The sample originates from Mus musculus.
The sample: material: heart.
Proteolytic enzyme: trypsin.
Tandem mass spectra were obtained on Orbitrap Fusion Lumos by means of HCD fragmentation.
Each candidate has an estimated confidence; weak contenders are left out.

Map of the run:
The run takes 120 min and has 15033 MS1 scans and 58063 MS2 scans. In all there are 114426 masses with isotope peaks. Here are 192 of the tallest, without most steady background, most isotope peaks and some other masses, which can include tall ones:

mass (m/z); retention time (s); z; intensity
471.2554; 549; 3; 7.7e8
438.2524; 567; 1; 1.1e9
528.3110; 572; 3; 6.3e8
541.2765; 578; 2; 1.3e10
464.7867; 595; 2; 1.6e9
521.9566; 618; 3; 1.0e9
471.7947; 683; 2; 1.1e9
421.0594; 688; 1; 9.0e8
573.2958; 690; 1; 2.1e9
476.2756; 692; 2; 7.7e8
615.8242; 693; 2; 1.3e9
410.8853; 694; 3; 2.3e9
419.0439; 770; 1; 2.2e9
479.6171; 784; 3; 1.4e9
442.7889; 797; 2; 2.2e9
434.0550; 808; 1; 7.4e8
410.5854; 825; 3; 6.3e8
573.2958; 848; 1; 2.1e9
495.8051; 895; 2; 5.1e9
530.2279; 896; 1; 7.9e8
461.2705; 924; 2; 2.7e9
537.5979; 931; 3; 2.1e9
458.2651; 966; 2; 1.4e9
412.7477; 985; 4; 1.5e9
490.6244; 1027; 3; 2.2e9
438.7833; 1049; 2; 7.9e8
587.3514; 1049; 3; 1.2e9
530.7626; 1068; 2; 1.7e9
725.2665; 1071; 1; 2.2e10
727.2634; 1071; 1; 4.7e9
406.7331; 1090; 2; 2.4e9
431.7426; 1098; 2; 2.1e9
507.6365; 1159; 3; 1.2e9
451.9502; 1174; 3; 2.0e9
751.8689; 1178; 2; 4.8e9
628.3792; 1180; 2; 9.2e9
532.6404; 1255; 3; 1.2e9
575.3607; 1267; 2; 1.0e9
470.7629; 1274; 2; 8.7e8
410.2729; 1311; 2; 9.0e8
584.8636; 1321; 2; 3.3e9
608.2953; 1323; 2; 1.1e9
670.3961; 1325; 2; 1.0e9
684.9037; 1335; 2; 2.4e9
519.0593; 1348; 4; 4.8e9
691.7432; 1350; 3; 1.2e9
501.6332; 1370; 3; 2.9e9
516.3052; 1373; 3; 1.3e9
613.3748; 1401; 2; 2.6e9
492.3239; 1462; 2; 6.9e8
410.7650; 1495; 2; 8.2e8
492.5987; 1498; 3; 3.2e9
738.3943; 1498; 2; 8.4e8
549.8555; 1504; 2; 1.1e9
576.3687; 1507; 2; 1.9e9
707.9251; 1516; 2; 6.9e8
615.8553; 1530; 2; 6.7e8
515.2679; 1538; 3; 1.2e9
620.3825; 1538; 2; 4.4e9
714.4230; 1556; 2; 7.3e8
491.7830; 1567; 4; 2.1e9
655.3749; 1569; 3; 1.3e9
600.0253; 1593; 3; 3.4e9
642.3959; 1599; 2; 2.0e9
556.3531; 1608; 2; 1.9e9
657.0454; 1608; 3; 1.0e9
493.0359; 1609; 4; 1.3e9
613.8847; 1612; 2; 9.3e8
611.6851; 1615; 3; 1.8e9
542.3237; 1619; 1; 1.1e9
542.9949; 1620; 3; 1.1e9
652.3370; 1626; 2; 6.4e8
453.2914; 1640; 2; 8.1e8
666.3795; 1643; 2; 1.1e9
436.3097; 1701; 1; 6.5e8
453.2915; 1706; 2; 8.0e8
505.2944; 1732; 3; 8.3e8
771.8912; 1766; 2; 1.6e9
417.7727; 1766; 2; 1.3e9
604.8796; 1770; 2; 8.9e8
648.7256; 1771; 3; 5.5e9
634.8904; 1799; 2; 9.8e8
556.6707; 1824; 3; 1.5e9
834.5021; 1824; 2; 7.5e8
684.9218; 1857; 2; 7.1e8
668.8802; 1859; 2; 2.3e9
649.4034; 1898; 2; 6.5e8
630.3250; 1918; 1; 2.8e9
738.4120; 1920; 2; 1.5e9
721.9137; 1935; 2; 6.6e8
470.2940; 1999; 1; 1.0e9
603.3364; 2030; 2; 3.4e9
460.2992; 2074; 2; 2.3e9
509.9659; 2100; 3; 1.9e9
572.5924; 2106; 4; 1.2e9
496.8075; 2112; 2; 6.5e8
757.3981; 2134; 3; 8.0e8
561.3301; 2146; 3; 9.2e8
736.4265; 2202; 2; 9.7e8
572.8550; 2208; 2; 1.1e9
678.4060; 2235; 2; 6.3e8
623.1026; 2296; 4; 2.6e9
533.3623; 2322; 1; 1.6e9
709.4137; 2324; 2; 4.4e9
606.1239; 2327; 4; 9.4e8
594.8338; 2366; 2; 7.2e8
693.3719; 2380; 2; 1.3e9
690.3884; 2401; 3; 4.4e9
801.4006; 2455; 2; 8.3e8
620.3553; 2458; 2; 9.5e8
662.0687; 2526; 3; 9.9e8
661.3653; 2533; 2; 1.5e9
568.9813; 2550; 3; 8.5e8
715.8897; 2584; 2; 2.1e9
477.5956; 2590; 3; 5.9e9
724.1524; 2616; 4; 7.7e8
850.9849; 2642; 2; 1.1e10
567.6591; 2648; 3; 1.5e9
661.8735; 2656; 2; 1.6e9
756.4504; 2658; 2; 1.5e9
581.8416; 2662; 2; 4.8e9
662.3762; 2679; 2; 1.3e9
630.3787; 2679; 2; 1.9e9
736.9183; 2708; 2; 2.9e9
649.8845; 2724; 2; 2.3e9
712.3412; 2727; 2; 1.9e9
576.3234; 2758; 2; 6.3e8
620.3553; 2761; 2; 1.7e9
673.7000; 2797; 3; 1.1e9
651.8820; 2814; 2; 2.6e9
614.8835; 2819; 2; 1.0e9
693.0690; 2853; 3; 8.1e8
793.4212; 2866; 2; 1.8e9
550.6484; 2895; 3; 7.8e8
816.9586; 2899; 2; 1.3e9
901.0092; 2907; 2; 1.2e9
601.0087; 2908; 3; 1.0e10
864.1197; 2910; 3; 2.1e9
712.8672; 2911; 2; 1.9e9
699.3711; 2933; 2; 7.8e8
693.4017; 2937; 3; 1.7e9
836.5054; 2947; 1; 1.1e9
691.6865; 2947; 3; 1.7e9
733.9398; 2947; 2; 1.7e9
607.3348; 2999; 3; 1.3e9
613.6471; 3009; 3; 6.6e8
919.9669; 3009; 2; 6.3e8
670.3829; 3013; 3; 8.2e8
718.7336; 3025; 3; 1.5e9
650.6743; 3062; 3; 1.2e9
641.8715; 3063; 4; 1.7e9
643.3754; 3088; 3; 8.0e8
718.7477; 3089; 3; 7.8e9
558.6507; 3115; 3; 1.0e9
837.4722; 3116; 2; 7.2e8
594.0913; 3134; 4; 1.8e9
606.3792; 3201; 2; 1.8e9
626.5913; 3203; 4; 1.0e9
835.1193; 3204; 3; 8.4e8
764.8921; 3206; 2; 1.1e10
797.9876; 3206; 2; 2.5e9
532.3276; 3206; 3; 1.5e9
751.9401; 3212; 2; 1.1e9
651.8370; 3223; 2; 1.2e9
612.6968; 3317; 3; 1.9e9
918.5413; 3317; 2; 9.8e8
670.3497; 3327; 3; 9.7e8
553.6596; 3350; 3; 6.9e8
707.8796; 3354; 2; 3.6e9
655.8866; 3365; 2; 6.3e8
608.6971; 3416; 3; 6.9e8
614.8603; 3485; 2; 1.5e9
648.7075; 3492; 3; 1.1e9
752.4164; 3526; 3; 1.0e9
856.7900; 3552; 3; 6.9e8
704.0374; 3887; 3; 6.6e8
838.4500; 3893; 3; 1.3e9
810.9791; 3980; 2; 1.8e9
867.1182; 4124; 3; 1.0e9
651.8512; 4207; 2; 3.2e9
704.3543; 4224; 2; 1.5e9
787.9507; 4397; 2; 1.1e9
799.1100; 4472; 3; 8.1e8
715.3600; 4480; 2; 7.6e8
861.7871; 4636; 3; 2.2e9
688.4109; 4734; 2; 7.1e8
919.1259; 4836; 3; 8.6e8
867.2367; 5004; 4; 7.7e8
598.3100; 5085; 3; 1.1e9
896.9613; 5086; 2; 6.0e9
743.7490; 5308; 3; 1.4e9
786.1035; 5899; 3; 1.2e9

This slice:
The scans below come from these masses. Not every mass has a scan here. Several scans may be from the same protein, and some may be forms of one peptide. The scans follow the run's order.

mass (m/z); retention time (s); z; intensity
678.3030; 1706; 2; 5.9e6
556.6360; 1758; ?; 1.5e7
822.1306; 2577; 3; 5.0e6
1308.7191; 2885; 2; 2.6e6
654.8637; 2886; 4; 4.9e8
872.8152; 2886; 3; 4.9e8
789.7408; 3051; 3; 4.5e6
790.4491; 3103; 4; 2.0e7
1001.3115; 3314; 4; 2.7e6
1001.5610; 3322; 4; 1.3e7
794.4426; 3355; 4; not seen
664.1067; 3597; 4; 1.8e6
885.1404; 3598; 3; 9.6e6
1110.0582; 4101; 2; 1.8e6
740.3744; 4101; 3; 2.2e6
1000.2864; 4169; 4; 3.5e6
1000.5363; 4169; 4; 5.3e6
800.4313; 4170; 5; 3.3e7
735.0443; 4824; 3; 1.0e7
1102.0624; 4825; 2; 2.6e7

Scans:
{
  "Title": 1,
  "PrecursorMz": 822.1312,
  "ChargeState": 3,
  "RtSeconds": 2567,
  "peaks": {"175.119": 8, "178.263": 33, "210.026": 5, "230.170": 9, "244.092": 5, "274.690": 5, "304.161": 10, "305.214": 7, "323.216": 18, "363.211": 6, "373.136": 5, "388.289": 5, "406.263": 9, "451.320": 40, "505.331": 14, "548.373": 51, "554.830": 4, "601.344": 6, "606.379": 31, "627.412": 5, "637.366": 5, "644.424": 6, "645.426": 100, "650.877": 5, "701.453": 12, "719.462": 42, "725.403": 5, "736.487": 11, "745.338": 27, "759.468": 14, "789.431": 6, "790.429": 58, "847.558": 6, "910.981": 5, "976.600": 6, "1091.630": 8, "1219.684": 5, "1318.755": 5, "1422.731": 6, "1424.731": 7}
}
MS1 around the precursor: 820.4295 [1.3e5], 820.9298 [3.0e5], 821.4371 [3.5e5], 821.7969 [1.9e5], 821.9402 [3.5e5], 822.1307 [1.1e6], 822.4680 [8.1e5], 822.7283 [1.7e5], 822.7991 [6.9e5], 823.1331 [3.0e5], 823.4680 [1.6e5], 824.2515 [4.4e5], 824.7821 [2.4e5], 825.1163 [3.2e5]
Identified fragments:
y1 +K[TMTpro]	451.320
y2 +P	548.373
y2^2	274.690
y3 +P	645.426
y3^2	323.216
y4 +N	759.468
b5	847.558
b6 +E	976.600
b7 +D	1091.630
b8 +Q	1219.684
b9 +V	1318.755
b10^2 +M	725.403
b11^2 +Q	789.431
y3-18	627.412
b8-18^2	601.344
b9-18^2	650.877
internal DQ	244.092
internal EDQ	373.136
whole tag	305.214
First choice: TVTIK[TMTpro]EDQVMQQNPPK[TMTpro] (very high, 99%)

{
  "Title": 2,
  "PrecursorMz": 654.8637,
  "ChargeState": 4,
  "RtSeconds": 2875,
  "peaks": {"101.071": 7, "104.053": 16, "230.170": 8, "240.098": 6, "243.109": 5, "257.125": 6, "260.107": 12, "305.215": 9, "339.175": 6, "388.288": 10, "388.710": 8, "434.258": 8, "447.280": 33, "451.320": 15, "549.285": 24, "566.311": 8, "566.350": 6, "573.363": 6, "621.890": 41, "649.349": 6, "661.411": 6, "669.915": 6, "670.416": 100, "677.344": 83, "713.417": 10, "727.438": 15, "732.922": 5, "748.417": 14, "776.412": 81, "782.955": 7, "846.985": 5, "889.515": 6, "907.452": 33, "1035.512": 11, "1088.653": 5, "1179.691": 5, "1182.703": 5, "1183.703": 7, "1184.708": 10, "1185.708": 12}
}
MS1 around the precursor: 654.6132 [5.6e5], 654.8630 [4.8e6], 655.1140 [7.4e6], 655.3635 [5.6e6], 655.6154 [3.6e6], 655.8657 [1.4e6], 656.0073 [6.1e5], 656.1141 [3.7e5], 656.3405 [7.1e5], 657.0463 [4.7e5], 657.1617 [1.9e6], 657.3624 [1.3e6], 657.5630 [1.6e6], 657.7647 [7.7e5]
Identified fragments:
y1 +K[TMTpro]	451.320
y2 +D	566.350
y3 +F	713.417
y4^2 +K[TMTpro]	573.363
y5^2 +P	621.890
y6^2 +P	670.416
y6^3	447.280
y7^2 +N	727.438
b1 +[TMTpro]-E	434.258
b2 +D	549.285
b3 +Q	677.344
b4 +V	776.412
b5 +M	907.452
b6 +Q	1035.512
y6-18^2	661.411
y8-17^2	782.955
y9-17^2	846.985
a3	649.349
a4	748.417
internal QN	243.109
internal QQ	257.125
internal MQ	260.107
internal PPK[TMTpro]FD	889.515
immonium Q	101.071
immonium M	104.053
whole tag	305.215
First choice: [TMTpro]-EDQVMQQNPPK[TMTpro]FDK[TMTpro] (very high, 99%)

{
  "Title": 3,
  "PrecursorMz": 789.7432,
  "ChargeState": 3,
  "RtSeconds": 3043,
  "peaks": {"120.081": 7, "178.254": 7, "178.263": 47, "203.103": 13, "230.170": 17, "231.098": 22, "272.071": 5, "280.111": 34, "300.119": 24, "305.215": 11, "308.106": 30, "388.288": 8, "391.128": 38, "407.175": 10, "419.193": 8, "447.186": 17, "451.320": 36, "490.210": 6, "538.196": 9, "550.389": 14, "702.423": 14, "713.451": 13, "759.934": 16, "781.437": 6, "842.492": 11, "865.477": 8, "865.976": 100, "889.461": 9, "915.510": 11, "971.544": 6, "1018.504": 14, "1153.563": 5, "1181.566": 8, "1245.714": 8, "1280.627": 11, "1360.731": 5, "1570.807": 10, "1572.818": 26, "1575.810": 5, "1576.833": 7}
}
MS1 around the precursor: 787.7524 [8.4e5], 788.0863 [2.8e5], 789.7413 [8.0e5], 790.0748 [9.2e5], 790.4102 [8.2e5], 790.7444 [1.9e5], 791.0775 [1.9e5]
Identified fragments:
y1 +K[TMTpro]	451.320
y2 +V	550.389
y3 +Y	713.451
y4 +E	842.492
y5 +E	971.544
y6^2 +K[TMTpro]	702.423
y7^2 +D	759.934
y9^2 +PD	865.976
y10^2 +V	915.510
b2 +TE	231.098
b3 +C[Carbamidomethyl]	391.128
b4 +F	538.196
a2	203.103
internal C[Carbamidomethyl]F-28	280.111
internal C[Carbamidomethyl]F	308.106
internal C[Carbamidomethyl]FV	407.175
internal PDDK[TMTpro]E	889.461
internal PDDK[TMTpro]EE	1018.504
immonium F	120.081
whole tag	305.215
First choice: TEC[Carbamidomethyl]FVPDDK[TMTpro]EEYVK[TMTpro] (very high, 99%)

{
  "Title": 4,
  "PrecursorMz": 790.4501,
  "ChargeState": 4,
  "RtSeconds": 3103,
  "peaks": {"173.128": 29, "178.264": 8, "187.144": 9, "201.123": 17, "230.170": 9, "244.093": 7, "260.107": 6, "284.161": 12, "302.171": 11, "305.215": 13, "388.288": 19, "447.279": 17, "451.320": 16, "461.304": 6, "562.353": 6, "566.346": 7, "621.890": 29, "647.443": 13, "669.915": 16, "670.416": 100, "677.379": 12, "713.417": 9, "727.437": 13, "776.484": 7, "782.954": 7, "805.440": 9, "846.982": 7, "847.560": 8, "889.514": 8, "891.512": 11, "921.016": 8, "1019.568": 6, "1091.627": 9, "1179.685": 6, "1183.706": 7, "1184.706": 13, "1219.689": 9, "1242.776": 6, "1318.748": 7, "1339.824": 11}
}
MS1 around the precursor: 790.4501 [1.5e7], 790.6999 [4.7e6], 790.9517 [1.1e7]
Against scan 2, this peptide measures about 542.35 Da heavier. The peaks in common include that scan's y1, y2, y3, y5^2, y6^2, y6^3 and y7^2. Shifted by that mass: that scan's b2 to 1091.627 (b7 here), b3 to 1219.689 (b8 here), b4 to 1318.748 (b9 here).
Identified fragments:
y1 +K[TMTpro]	451.320
y2 +D	566.346
y3 +F	713.417
y5 +PK[TMTpro]	1242.776
y5^2	621.890
y6 +P	1339.824
y6^2	670.416
y6^3	447.279
y7^2 +N	727.437
y10^2 +MQQ	921.016
b2 +TV	201.123
b3 +T	302.171
b5 +IK[TMTpro]	847.560
b7 +ED	1091.627
b8 +Q	1219.689
b9 +V	1318.748
y8-17^2	782.954
y9-17^2	846.982
b3-18	284.161
a2	173.128
internal DQ	244.093
internal MQ	260.107
internal K[TMTpro]E	562.353
internal TIK[TMTpro]	647.443
internal K[TMTpro]ED	677.379
internal TIK[TMTpro]E	776.484
internal K[TMTpro]EDQ	805.440
internal PPK[TMTpro]FD	889.514
whole tag	305.215
First choice: TVTIK[TMTpro]EDQVMQQNPPK[TMTpro]FDK[TMTpro] (very high, 99%)

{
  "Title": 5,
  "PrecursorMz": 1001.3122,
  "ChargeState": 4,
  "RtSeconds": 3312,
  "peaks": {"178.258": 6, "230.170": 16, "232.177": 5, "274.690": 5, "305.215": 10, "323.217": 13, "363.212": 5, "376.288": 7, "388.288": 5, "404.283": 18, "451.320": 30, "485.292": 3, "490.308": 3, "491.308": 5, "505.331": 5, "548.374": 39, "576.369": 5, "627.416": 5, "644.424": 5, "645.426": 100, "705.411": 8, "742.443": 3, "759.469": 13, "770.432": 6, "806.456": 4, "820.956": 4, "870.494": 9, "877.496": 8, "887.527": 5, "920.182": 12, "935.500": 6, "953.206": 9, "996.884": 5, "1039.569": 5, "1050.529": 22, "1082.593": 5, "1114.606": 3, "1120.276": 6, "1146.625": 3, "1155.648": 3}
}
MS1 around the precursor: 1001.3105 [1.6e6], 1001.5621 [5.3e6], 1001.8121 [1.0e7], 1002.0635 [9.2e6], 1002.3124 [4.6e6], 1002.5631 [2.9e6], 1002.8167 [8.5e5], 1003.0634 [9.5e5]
Relative to scan 1, the neutral mass is about 1537.85 Da heavier. The peaks in common include that scan's y1, y2, y2^2, y3, y3^2 and y4.
Identified fragments:
y1 +K[TMTpro]	451.320
y2 +P	548.374
y2^2	274.690
y3 +P	645.426
y3^2	323.217
y4 +N	759.469
y5 +Q	887.527
y7 +MQ	1146.625
b1 +[TMTpro]-V	404.283
b2 +T	505.331
b3 +A	576.369
b4 +E	705.411
b5 +T	806.456
b6 +E	935.500
y3-18	627.416
y4-17	742.443
y5-17	870.494
a1	376.288
whole tag	305.215
First choice: [TMTpro]-VTAETENGK[TMTpro]TVTIK[TMTpro]EDQVMQQNPPK[TMTpro] (very high, 99%)

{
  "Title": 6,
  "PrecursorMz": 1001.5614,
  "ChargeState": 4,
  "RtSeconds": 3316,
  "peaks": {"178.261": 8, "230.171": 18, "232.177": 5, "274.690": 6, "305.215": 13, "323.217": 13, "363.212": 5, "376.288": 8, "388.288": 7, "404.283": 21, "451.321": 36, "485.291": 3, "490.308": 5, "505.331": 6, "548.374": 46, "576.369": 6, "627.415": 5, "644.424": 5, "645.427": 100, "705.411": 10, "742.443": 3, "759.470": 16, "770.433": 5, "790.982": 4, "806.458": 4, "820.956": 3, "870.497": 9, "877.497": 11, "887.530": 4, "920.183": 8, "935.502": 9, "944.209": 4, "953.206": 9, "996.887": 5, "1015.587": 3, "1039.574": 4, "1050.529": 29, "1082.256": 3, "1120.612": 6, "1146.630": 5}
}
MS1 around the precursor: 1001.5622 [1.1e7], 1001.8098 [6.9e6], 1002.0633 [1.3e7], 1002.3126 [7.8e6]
Compared with scan 5, the neutral mass is about 1.00 Da heavier. Shared peaks include scan 5's y1, y2, y2^2, y3, y3^2, y4, y5 and y7.
Identified fragments:
y1 +K[TMTpro]	451.321
y2 +P	548.374
y2^2	274.690
y3 +P	645.427
y3^2	323.217
y4 +N	759.470
y5 +Q	887.530
y6 +Q	1015.587
y7 +M	1146.630
b1 +[TMTpro]-V	404.283
b2 +T	505.331
b3 +A	576.369
b4 +E	705.411
b5 +T	806.458
b6 +E	935.502
b7 +N[Deamidated]	1050.529
b9^2 +GK[TMTpro]	770.433
b10^2 +T	820.956
b11^2 +V	870.497
b16^3	877.497
b17^3 +Q	920.183
b18^3 +V	953.206
b19^3 +M	996.887
b20^3 +Q	1039.574
b21^3 +Q	1082.256
y3-18	627.415
y4-17	742.443
a1	376.288
whole tag	305.215
First choice: [TMTpro]-VTAETEN[Deamidated]GK[TMTpro]TVTIK[TMTpro]EDQVMQQNPPK[TMTpro] (very high, 99%)

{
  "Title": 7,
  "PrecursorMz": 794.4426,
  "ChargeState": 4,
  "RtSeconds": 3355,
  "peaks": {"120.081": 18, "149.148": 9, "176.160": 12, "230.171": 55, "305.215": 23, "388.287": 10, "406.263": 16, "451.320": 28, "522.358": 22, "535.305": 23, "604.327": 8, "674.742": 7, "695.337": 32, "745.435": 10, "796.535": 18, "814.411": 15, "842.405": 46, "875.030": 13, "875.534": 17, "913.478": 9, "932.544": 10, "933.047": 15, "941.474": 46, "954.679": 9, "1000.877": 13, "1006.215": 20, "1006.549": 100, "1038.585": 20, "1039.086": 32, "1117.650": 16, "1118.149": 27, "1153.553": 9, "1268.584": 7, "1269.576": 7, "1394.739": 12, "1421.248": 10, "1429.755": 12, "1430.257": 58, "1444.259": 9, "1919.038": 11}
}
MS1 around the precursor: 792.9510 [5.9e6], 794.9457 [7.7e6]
Identified fragments:
y1 +K[TMTpro]	451.320
y2 +A	522.358
y9^3	674.742
y11^2 +PD	1117.650
y11^3	745.435
b1 +[TMTpro]-T	406.263
b2 +E	535.305
b3 +C[Carbamidomethyl]	695.337
b4 +F	842.405
b5 +V	941.474
b7 +PD	1153.553
b8 +D	1268.584
a4	814.411
a5	913.478
immonium F	120.081
whole tag	305.215
y11^2+i	1118.149
First choice: [TMTpro]-TEC[Carbamidomethyl]FVPDDK[TMTpro]EEYVK[TMTpro]AK[TMTpro] (very high, 99%)

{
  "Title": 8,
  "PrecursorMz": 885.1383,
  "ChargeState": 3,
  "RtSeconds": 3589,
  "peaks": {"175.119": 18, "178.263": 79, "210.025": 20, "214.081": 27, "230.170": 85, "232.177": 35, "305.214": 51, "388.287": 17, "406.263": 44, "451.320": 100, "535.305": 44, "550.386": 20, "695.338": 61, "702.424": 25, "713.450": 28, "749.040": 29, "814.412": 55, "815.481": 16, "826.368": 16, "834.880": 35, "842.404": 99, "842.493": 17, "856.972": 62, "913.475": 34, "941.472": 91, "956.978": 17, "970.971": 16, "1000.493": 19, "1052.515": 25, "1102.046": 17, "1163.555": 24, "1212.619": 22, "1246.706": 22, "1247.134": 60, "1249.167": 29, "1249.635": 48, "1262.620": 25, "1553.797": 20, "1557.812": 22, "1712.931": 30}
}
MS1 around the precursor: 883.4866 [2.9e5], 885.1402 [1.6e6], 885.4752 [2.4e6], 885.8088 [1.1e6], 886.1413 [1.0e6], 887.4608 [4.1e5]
Identified fragments:
y1 +K[TMTpro]	451.320
y2 +V	550.386
y3 +Y	713.450
y4 +E	842.493
y6^2 +K[TMTpro]E	702.424
y9 +PD[Dehydrated]D	1712.931
y9^2	856.972
b1 +[TMTpro]-T	406.263
b2 +E	535.305
b3 +C[Carbamidomethyl]	695.338
b4 +F	842.404
b5 +V	941.472
b11^2	970.971
b12^2 +Y	1052.515
b13^2 +V	1102.046
a4	814.412
a5	913.475
internal PD[Dehydrated]DK[TMTpro]EE	1000.493
whole tag	305.214
First choice: [TMTpro]-TEC[Carbamidomethyl]FVPD[Dehydrated]DK[TMTpro]EEYVK[TMTpro] (low, 45%); alternatively [TMTpro]-TEC[Carbamidomethyl]FVPDD[Dehydrated]K[TMTpro]EEYVK[TMTpro] (low, 45%)
Positional isomers that this scan does not fully resolve.

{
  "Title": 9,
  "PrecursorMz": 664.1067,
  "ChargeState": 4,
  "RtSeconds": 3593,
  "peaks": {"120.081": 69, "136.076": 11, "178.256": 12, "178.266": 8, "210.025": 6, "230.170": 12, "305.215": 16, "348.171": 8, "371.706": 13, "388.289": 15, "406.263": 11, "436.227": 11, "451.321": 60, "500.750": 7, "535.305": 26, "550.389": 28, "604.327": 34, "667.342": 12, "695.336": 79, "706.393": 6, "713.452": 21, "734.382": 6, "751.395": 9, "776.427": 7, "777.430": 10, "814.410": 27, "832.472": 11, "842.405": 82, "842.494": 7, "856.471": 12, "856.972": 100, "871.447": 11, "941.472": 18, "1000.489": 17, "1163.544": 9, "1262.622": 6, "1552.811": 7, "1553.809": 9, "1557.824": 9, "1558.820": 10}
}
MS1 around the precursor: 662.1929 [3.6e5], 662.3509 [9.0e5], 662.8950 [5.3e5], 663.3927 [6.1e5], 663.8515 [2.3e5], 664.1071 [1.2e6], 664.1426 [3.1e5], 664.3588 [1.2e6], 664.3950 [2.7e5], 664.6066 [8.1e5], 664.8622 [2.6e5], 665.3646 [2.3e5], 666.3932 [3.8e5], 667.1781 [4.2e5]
Identified fragments:
y1 +K[TMTpro]	451.321
y2 +V	550.389
y3 +Y	713.452
y4 +E	842.494
y9^2	856.972
b1 +[TMTpro]-T	406.263
b2 +E	535.305
b3 +C[Carbamidomethyl]	695.336
b4 +F	842.405
b5 +V	941.472
a3	667.342
a4	814.410
internal PD[Dehydrated]DK[TMTpro]E	871.447
internal PD[Dehydrated]DK[TMTpro]EE	1000.489
immonium F	120.081
immonium Y	136.076
whole tag	305.215
First choice: [TMTpro]-TEC[Carbamidomethyl]FVPD[Dehydrated]DK[TMTpro]EEYVK[TMTpro] (very low, 35%); alternatively [TMTpro]-TEC[Carbamidomethyl]FVPDD[Dehydrated]K[TMTpro]EEYVK[TMTpro] (very low, 35%); alternatively [TMTpro]-TEC[Carbamidomethyl]FVPDDK[TMTpro]E[Dehydrated]EYVK[TMTpro] (very low, 20%)
Positional isomers that this scan does not fully resolve.

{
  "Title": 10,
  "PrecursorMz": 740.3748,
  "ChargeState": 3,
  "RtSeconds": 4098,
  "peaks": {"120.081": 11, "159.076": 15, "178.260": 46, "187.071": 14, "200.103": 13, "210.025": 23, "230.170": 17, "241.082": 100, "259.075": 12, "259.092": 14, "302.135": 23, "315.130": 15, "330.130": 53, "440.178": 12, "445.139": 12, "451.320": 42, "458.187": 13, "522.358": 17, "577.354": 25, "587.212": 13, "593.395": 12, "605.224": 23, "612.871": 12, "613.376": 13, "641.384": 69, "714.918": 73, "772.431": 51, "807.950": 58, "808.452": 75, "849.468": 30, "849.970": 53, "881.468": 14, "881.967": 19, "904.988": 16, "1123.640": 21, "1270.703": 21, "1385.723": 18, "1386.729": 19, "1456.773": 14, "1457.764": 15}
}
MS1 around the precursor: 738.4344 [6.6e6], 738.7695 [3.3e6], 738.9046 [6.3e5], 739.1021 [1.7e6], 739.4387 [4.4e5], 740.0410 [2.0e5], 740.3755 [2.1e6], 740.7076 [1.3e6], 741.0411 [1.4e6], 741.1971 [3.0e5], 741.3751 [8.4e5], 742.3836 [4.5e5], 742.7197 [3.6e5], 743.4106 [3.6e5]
Identified fragments:
y1 +K[TMTpro]	451.320
y7^2	577.354
y8^2 +A	612.871
y9^2 +G	641.384
y10^2 +F	714.918
y11^2 +D	772.431
y12^2 +A	807.950
y13^2 +M[Oxidation]	881.468
b2 +[Acetyl]-TD	259.092
b3 +A	330.130
b4 +Q	458.187
b5 +M[Oxidation]	605.224
y13-64^2	849.468
b2-18	241.082
b4-18	440.178
b5-18	587.212
a3	302.135
internal DA-28	159.076
internal DA	187.071
internal AQ	200.103
internal DAQ	315.130
immonium F	120.081
y8^2+i	613.376
y12^2+i	808.452
y13-64^2+i	849.970
y13^2+i	881.967
First choice: [Acetyl]-TDAQM[Oxidation]ADFGAAAQYLRK[TMTpro] (very high, 99%)

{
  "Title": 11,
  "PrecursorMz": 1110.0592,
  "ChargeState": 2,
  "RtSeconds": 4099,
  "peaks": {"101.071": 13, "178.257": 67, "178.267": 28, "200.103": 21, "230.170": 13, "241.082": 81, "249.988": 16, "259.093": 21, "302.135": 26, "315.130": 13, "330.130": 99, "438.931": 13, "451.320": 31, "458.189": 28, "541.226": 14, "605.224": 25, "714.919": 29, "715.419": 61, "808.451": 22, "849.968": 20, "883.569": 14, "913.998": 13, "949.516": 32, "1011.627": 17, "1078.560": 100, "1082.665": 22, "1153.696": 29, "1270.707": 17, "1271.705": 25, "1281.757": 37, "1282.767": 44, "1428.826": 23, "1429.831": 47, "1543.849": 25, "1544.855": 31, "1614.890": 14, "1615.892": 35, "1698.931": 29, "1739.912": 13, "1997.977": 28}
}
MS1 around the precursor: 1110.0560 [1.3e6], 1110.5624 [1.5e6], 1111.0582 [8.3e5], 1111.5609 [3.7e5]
Same neutral mass as scan 10, in a different charge state and at about the same time. Shared peaks include that scan's b2, b3, b4, b5, y1 and y10^2.
Identified fragments:
y1 +K[TMTpro]	451.320
y4 +YLR	883.569
y5 +Q	1011.627
y6 +A	1082.665
y7 +A	1153.696
y9 +GA	1281.757
y10 +F	1428.826
y10^2	714.919
y11 +D	1543.849
y12 +A	1614.890
b2 +[Acetyl]-TD	259.093
b3 +A	330.130
b4 +Q	458.189
b5 +M[Oxidation]	605.224
b2-18	241.082
b5-64	541.226
a3	302.135
internal AQ	200.103
internal DAQ	315.130
immonium Q	101.071
y9+i	1282.767
y11+i	1544.855
First choice: [Acetyl]-TDAQM[Oxidation]ADFGAAAQYLRK[TMTpro] (very high, 99%)

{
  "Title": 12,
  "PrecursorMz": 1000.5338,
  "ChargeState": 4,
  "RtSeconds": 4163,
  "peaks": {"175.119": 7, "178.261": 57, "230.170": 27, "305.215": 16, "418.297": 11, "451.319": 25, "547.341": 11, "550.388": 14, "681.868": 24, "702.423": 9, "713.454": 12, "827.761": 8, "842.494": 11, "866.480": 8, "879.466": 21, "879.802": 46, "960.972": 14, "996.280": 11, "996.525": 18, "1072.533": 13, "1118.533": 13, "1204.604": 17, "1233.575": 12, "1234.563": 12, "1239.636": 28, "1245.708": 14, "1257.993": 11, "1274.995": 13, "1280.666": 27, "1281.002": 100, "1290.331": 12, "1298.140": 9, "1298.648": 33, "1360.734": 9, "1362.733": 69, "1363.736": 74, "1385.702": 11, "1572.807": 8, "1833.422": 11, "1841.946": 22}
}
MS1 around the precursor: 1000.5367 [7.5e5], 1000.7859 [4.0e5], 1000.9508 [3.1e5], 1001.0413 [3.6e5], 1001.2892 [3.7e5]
Identified fragments:
y1 +K[TMTpro]	451.319
y2 +V	550.388
y3 +Y	713.454
y4 +E	842.494
y6^2 +K[TMTpro]E	702.423
y16^3	879.466
b1 +[TMTpro]-L	418.297
b2 +E	547.341
b9	1362.733
b9^2	681.868
b19^2	1298.140
whole tag	305.215
y16^3+i	879.802
b19^2+i	1298.648
b9+i	1363.736
First choice: [TMTpro]-LEAQTRPFDIRTEC[Carbamidomethyl]FVPDDK[TMTpro]EEYVK[TMTpro] via the M+1 peak (very low, 35%)

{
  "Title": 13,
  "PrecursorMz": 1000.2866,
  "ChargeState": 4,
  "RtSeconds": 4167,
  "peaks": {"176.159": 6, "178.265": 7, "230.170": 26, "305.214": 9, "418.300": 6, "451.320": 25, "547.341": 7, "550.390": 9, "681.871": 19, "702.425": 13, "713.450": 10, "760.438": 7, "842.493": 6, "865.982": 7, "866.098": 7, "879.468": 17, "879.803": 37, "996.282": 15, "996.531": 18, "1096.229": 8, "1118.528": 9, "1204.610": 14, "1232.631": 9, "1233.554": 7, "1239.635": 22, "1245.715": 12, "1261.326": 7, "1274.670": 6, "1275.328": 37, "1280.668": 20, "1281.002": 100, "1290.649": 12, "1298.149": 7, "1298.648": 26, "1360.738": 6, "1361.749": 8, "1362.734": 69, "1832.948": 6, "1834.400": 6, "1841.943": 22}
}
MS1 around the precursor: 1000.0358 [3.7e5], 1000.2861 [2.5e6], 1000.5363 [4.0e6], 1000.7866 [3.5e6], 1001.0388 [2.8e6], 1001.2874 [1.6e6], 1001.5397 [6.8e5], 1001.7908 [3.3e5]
Against scan 3, this peptide measures about 1630.91 Da heavier. Shared peaks include scan 3's y1, y2, y3, y4, y6^2 and y9^2.
Identified fragments:
y1 +K[TMTpro]	451.320
y2 +V	550.390
y3 +Y	713.450
y4 +E	842.493
y6^2 +K[TMTpro]E	702.425
y9^2 +PDD	865.982
y16^3	879.468
b1 +[TMTpro]-L	418.300
b2 +E	547.341
b9	1362.734
b9^2	681.871
b19^2	1298.149
whole tag	305.214
y16^3+i	879.803
First choice: [TMTpro]-LEAQTRPFDIRTEC[Carbamidomethyl]FVPDDK[TMTpro]EEYVK[TMTpro] (high, 90%)

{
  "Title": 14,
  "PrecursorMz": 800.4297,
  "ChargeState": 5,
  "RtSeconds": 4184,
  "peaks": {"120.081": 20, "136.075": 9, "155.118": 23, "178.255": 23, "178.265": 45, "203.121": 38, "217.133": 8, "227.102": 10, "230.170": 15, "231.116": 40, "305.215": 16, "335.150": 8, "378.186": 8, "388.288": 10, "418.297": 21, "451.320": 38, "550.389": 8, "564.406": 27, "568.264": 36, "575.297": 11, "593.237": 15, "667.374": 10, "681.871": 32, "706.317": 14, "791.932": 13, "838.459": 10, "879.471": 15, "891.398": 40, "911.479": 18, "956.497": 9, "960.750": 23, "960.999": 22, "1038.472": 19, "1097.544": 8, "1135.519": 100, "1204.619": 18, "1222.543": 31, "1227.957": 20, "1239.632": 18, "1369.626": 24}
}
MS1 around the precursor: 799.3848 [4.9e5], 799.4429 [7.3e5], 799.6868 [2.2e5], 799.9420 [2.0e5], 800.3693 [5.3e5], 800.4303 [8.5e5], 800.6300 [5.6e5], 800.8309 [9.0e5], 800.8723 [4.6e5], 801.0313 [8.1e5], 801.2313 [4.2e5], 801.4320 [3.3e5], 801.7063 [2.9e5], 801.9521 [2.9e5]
The same neutral mass as scan 13, at another charge and at about the same time. Shared peaks include scan 13's b1, b9^2, y1, y2 and y16^3.
Identified fragments:
y1 +K[TMTpro]	451.320
y2 +V	550.389
y16^3	879.471
b1 +[TMTpro]-L	418.297
b9^2	681.871
immonium F	120.081
immonium Y	136.075
whole tag	305.215
First choice: [TMTpro]-LEAQTRPFDIRTEC[Carbamidomethyl]FVPDDK[TMTpro]EEYVK[TMTpro] (low, 60%)

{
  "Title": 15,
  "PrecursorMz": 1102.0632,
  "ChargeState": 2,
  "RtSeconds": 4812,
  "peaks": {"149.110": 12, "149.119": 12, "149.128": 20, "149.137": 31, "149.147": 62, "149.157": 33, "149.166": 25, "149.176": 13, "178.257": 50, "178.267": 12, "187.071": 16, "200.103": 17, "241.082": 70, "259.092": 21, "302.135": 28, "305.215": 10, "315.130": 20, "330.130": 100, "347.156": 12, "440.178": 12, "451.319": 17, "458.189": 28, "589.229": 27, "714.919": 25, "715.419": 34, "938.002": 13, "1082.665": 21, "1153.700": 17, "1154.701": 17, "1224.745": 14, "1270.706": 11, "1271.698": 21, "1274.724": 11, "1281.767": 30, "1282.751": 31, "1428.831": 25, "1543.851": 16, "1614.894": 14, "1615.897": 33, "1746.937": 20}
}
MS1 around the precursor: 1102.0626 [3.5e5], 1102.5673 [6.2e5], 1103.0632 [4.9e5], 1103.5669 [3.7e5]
Compared with scan 10, the neutral mass is about 15.99 Da lighter. Recurring here: that scan's b2, b3, b4, y1 and y10^2. Moved by the same mass: that scan's b5 to 589.229.
Identified fragments:
y1 +K[TMTpro]	451.319
y6	1082.665
y7 +A	1153.700
y8 +A	1224.745
y9 +G	1281.767
y10 +F	1428.831
y10^2	714.919
y11 +D	1543.851
y12 +A	1614.894
b2 +[Acetyl]-TD	259.092
b3 +A	330.130
b4 +Q	458.189
b5 +M	589.229
b2-18	241.082
b4-18	440.178
a3	302.135
internal DA	187.071
internal AQ	200.103
internal DAQ	315.130
whole tag	305.215
y10^2+i	715.419
y7+i	1154.701
First choice: [Acetyl]-TDAQMADFGAAAQYLRK[TMTpro] (very high, 99%)

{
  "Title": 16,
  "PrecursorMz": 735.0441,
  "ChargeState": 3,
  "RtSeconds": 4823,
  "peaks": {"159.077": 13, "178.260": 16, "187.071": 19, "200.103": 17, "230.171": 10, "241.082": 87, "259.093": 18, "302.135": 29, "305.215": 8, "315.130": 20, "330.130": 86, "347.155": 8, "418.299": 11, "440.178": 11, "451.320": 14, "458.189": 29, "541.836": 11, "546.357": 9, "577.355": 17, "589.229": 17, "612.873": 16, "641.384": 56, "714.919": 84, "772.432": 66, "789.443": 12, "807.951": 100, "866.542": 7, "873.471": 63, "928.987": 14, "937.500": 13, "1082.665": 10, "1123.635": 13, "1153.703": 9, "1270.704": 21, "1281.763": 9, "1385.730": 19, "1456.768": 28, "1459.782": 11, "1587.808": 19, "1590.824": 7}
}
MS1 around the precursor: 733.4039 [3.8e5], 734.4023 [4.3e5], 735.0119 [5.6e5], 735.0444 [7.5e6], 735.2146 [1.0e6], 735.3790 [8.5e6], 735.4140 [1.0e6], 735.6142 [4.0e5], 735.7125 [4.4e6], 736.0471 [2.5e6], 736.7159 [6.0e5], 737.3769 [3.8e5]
The same neutral mass as scan 15, in a different charge state and at about the same time. Recurring here: scan 15's b3, b4, b5, y1, y6, y7, y9 and y10^2.
Identified fragments:
y1 +K[TMTpro]	451.320
y6	1082.665
y6^2	541.836
y7 +A	1153.703
y7^2	577.355
y8^2 +A	612.873
y9 +G	1281.763
y9^2	641.384
y10^2 +F	714.919
y11^2 +D	772.432
y12^2 +A	807.951
y13^2 +M	873.471
y14^2 +Q	937.500
b2 +[Acetyl]-TD	259.093
b3 +A	330.130
b4 +Q	458.189
b5 +M	589.229
y4-17	866.542
y14-17^2	928.987
b2-18	241.082
b4-18	440.178
a3	302.135
internal DA-28	159.077
internal DA	187.071
internal AQ	200.103
internal DAQ	315.130
whole tag	305.215
First choice: [Acetyl]-TDAQMADFGAAAQYLRK[TMTpro] (very high, 99%)

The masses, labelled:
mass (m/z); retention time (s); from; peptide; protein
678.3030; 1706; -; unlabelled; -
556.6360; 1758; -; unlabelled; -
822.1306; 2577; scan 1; TVTIK[TMTpro]EDQVMQQNPPK[TMTpro]; Myh6
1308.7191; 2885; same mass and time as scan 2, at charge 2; [TMTpro]-EDQVMQQNPPK[TMTpro]FDK[TMTpro]; Myh6 (or a close relative)
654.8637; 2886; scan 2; [TMTpro]-EDQVMQQNPPK[TMTpro]FDK[TMTpro]; Myh6 (or a close relative)
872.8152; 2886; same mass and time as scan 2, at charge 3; [TMTpro]-EDQVMQQNPPK[TMTpro]FDK[TMTpro]; Myh6 (or a close relative)
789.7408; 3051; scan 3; TEC[Carbamidomethyl]FVPDDK[TMTpro]EEYVK[TMTpro]; Myh6
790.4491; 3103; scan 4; TVTIK[TMTpro]EDQVMQQNPPK[TMTpro]FDK[TMTpro]; Myh6
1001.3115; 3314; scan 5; [TMTpro]-VTAETENGK[TMTpro]TVTIK[TMTpro]EDQVMQQNPPK[TMTpro]; Myh6
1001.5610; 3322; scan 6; [TMTpro]-VTAETEN[Deamidated]GK[TMTpro]TVTIK[TMTpro]EDQVMQQNPPK[TMTpro]; Myh6
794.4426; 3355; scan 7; [TMTpro]-TEC[Carbamidomethyl]FVPDDK[TMTpro]EEYVK[TMTpro]AK[TMTpro]; Myh6
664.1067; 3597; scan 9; [TMTpro]-TEC[Carbamidomethyl]FVPD[Dehydrated]DK[TMTpro]EEYVK[TMTpro] (site uncertain); Myh6
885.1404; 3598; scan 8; [TMTpro]-TEC[Carbamidomethyl]FVPD[Dehydrated]DK[TMTpro]EEYVK[TMTpro] (site uncertain); Myh6
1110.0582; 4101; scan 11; [Acetyl]-TDAQM[Oxidation]ADFGAAAQYLRK[TMTpro]; Myh6
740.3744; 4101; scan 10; [Acetyl]-TDAQM[Oxidation]ADFGAAAQYLRK[TMTpro]; Myh6
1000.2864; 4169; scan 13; [TMTpro]-LEAQTRPFDIRTEC[Carbamidomethyl]FVPDDK[TMTpro]EEYVK[TMTpro]; Myh6
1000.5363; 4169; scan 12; [TMTpro]-LEAQTRPFDIRTEC[Carbamidomethyl]FVPDDK[TMTpro]EEYVK[TMTpro] via the M+1 peak (only a guess); Myh6, if the peptide is right
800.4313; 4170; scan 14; [TMTpro]-LEAQTRPFDIRTEC[Carbamidomethyl]FVPDDK[TMTpro]EEYVK[TMTpro] (uncertain); Myh6, if the peptide is right
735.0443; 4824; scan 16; [Acetyl]-TDAQMADFGAAAQYLRK[TMTpro]; Myh6
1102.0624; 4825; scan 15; [Acetyl]-TDAQMADFGAAAQYLRK[TMTpro]; Myh6

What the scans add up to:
- Scans 1, 2, 3, 4, 5, 6, 7, 8, 9, 10, 11, 13, 15 and 16: 8 peptides of Myosin-6 (Myh6, Q02566). These scans cover residues 2-18, 24-50 and 59-86 of its 1938 residues. 1 of the peptides could also come from a close relative. Scans 12 and 14 may belong here too.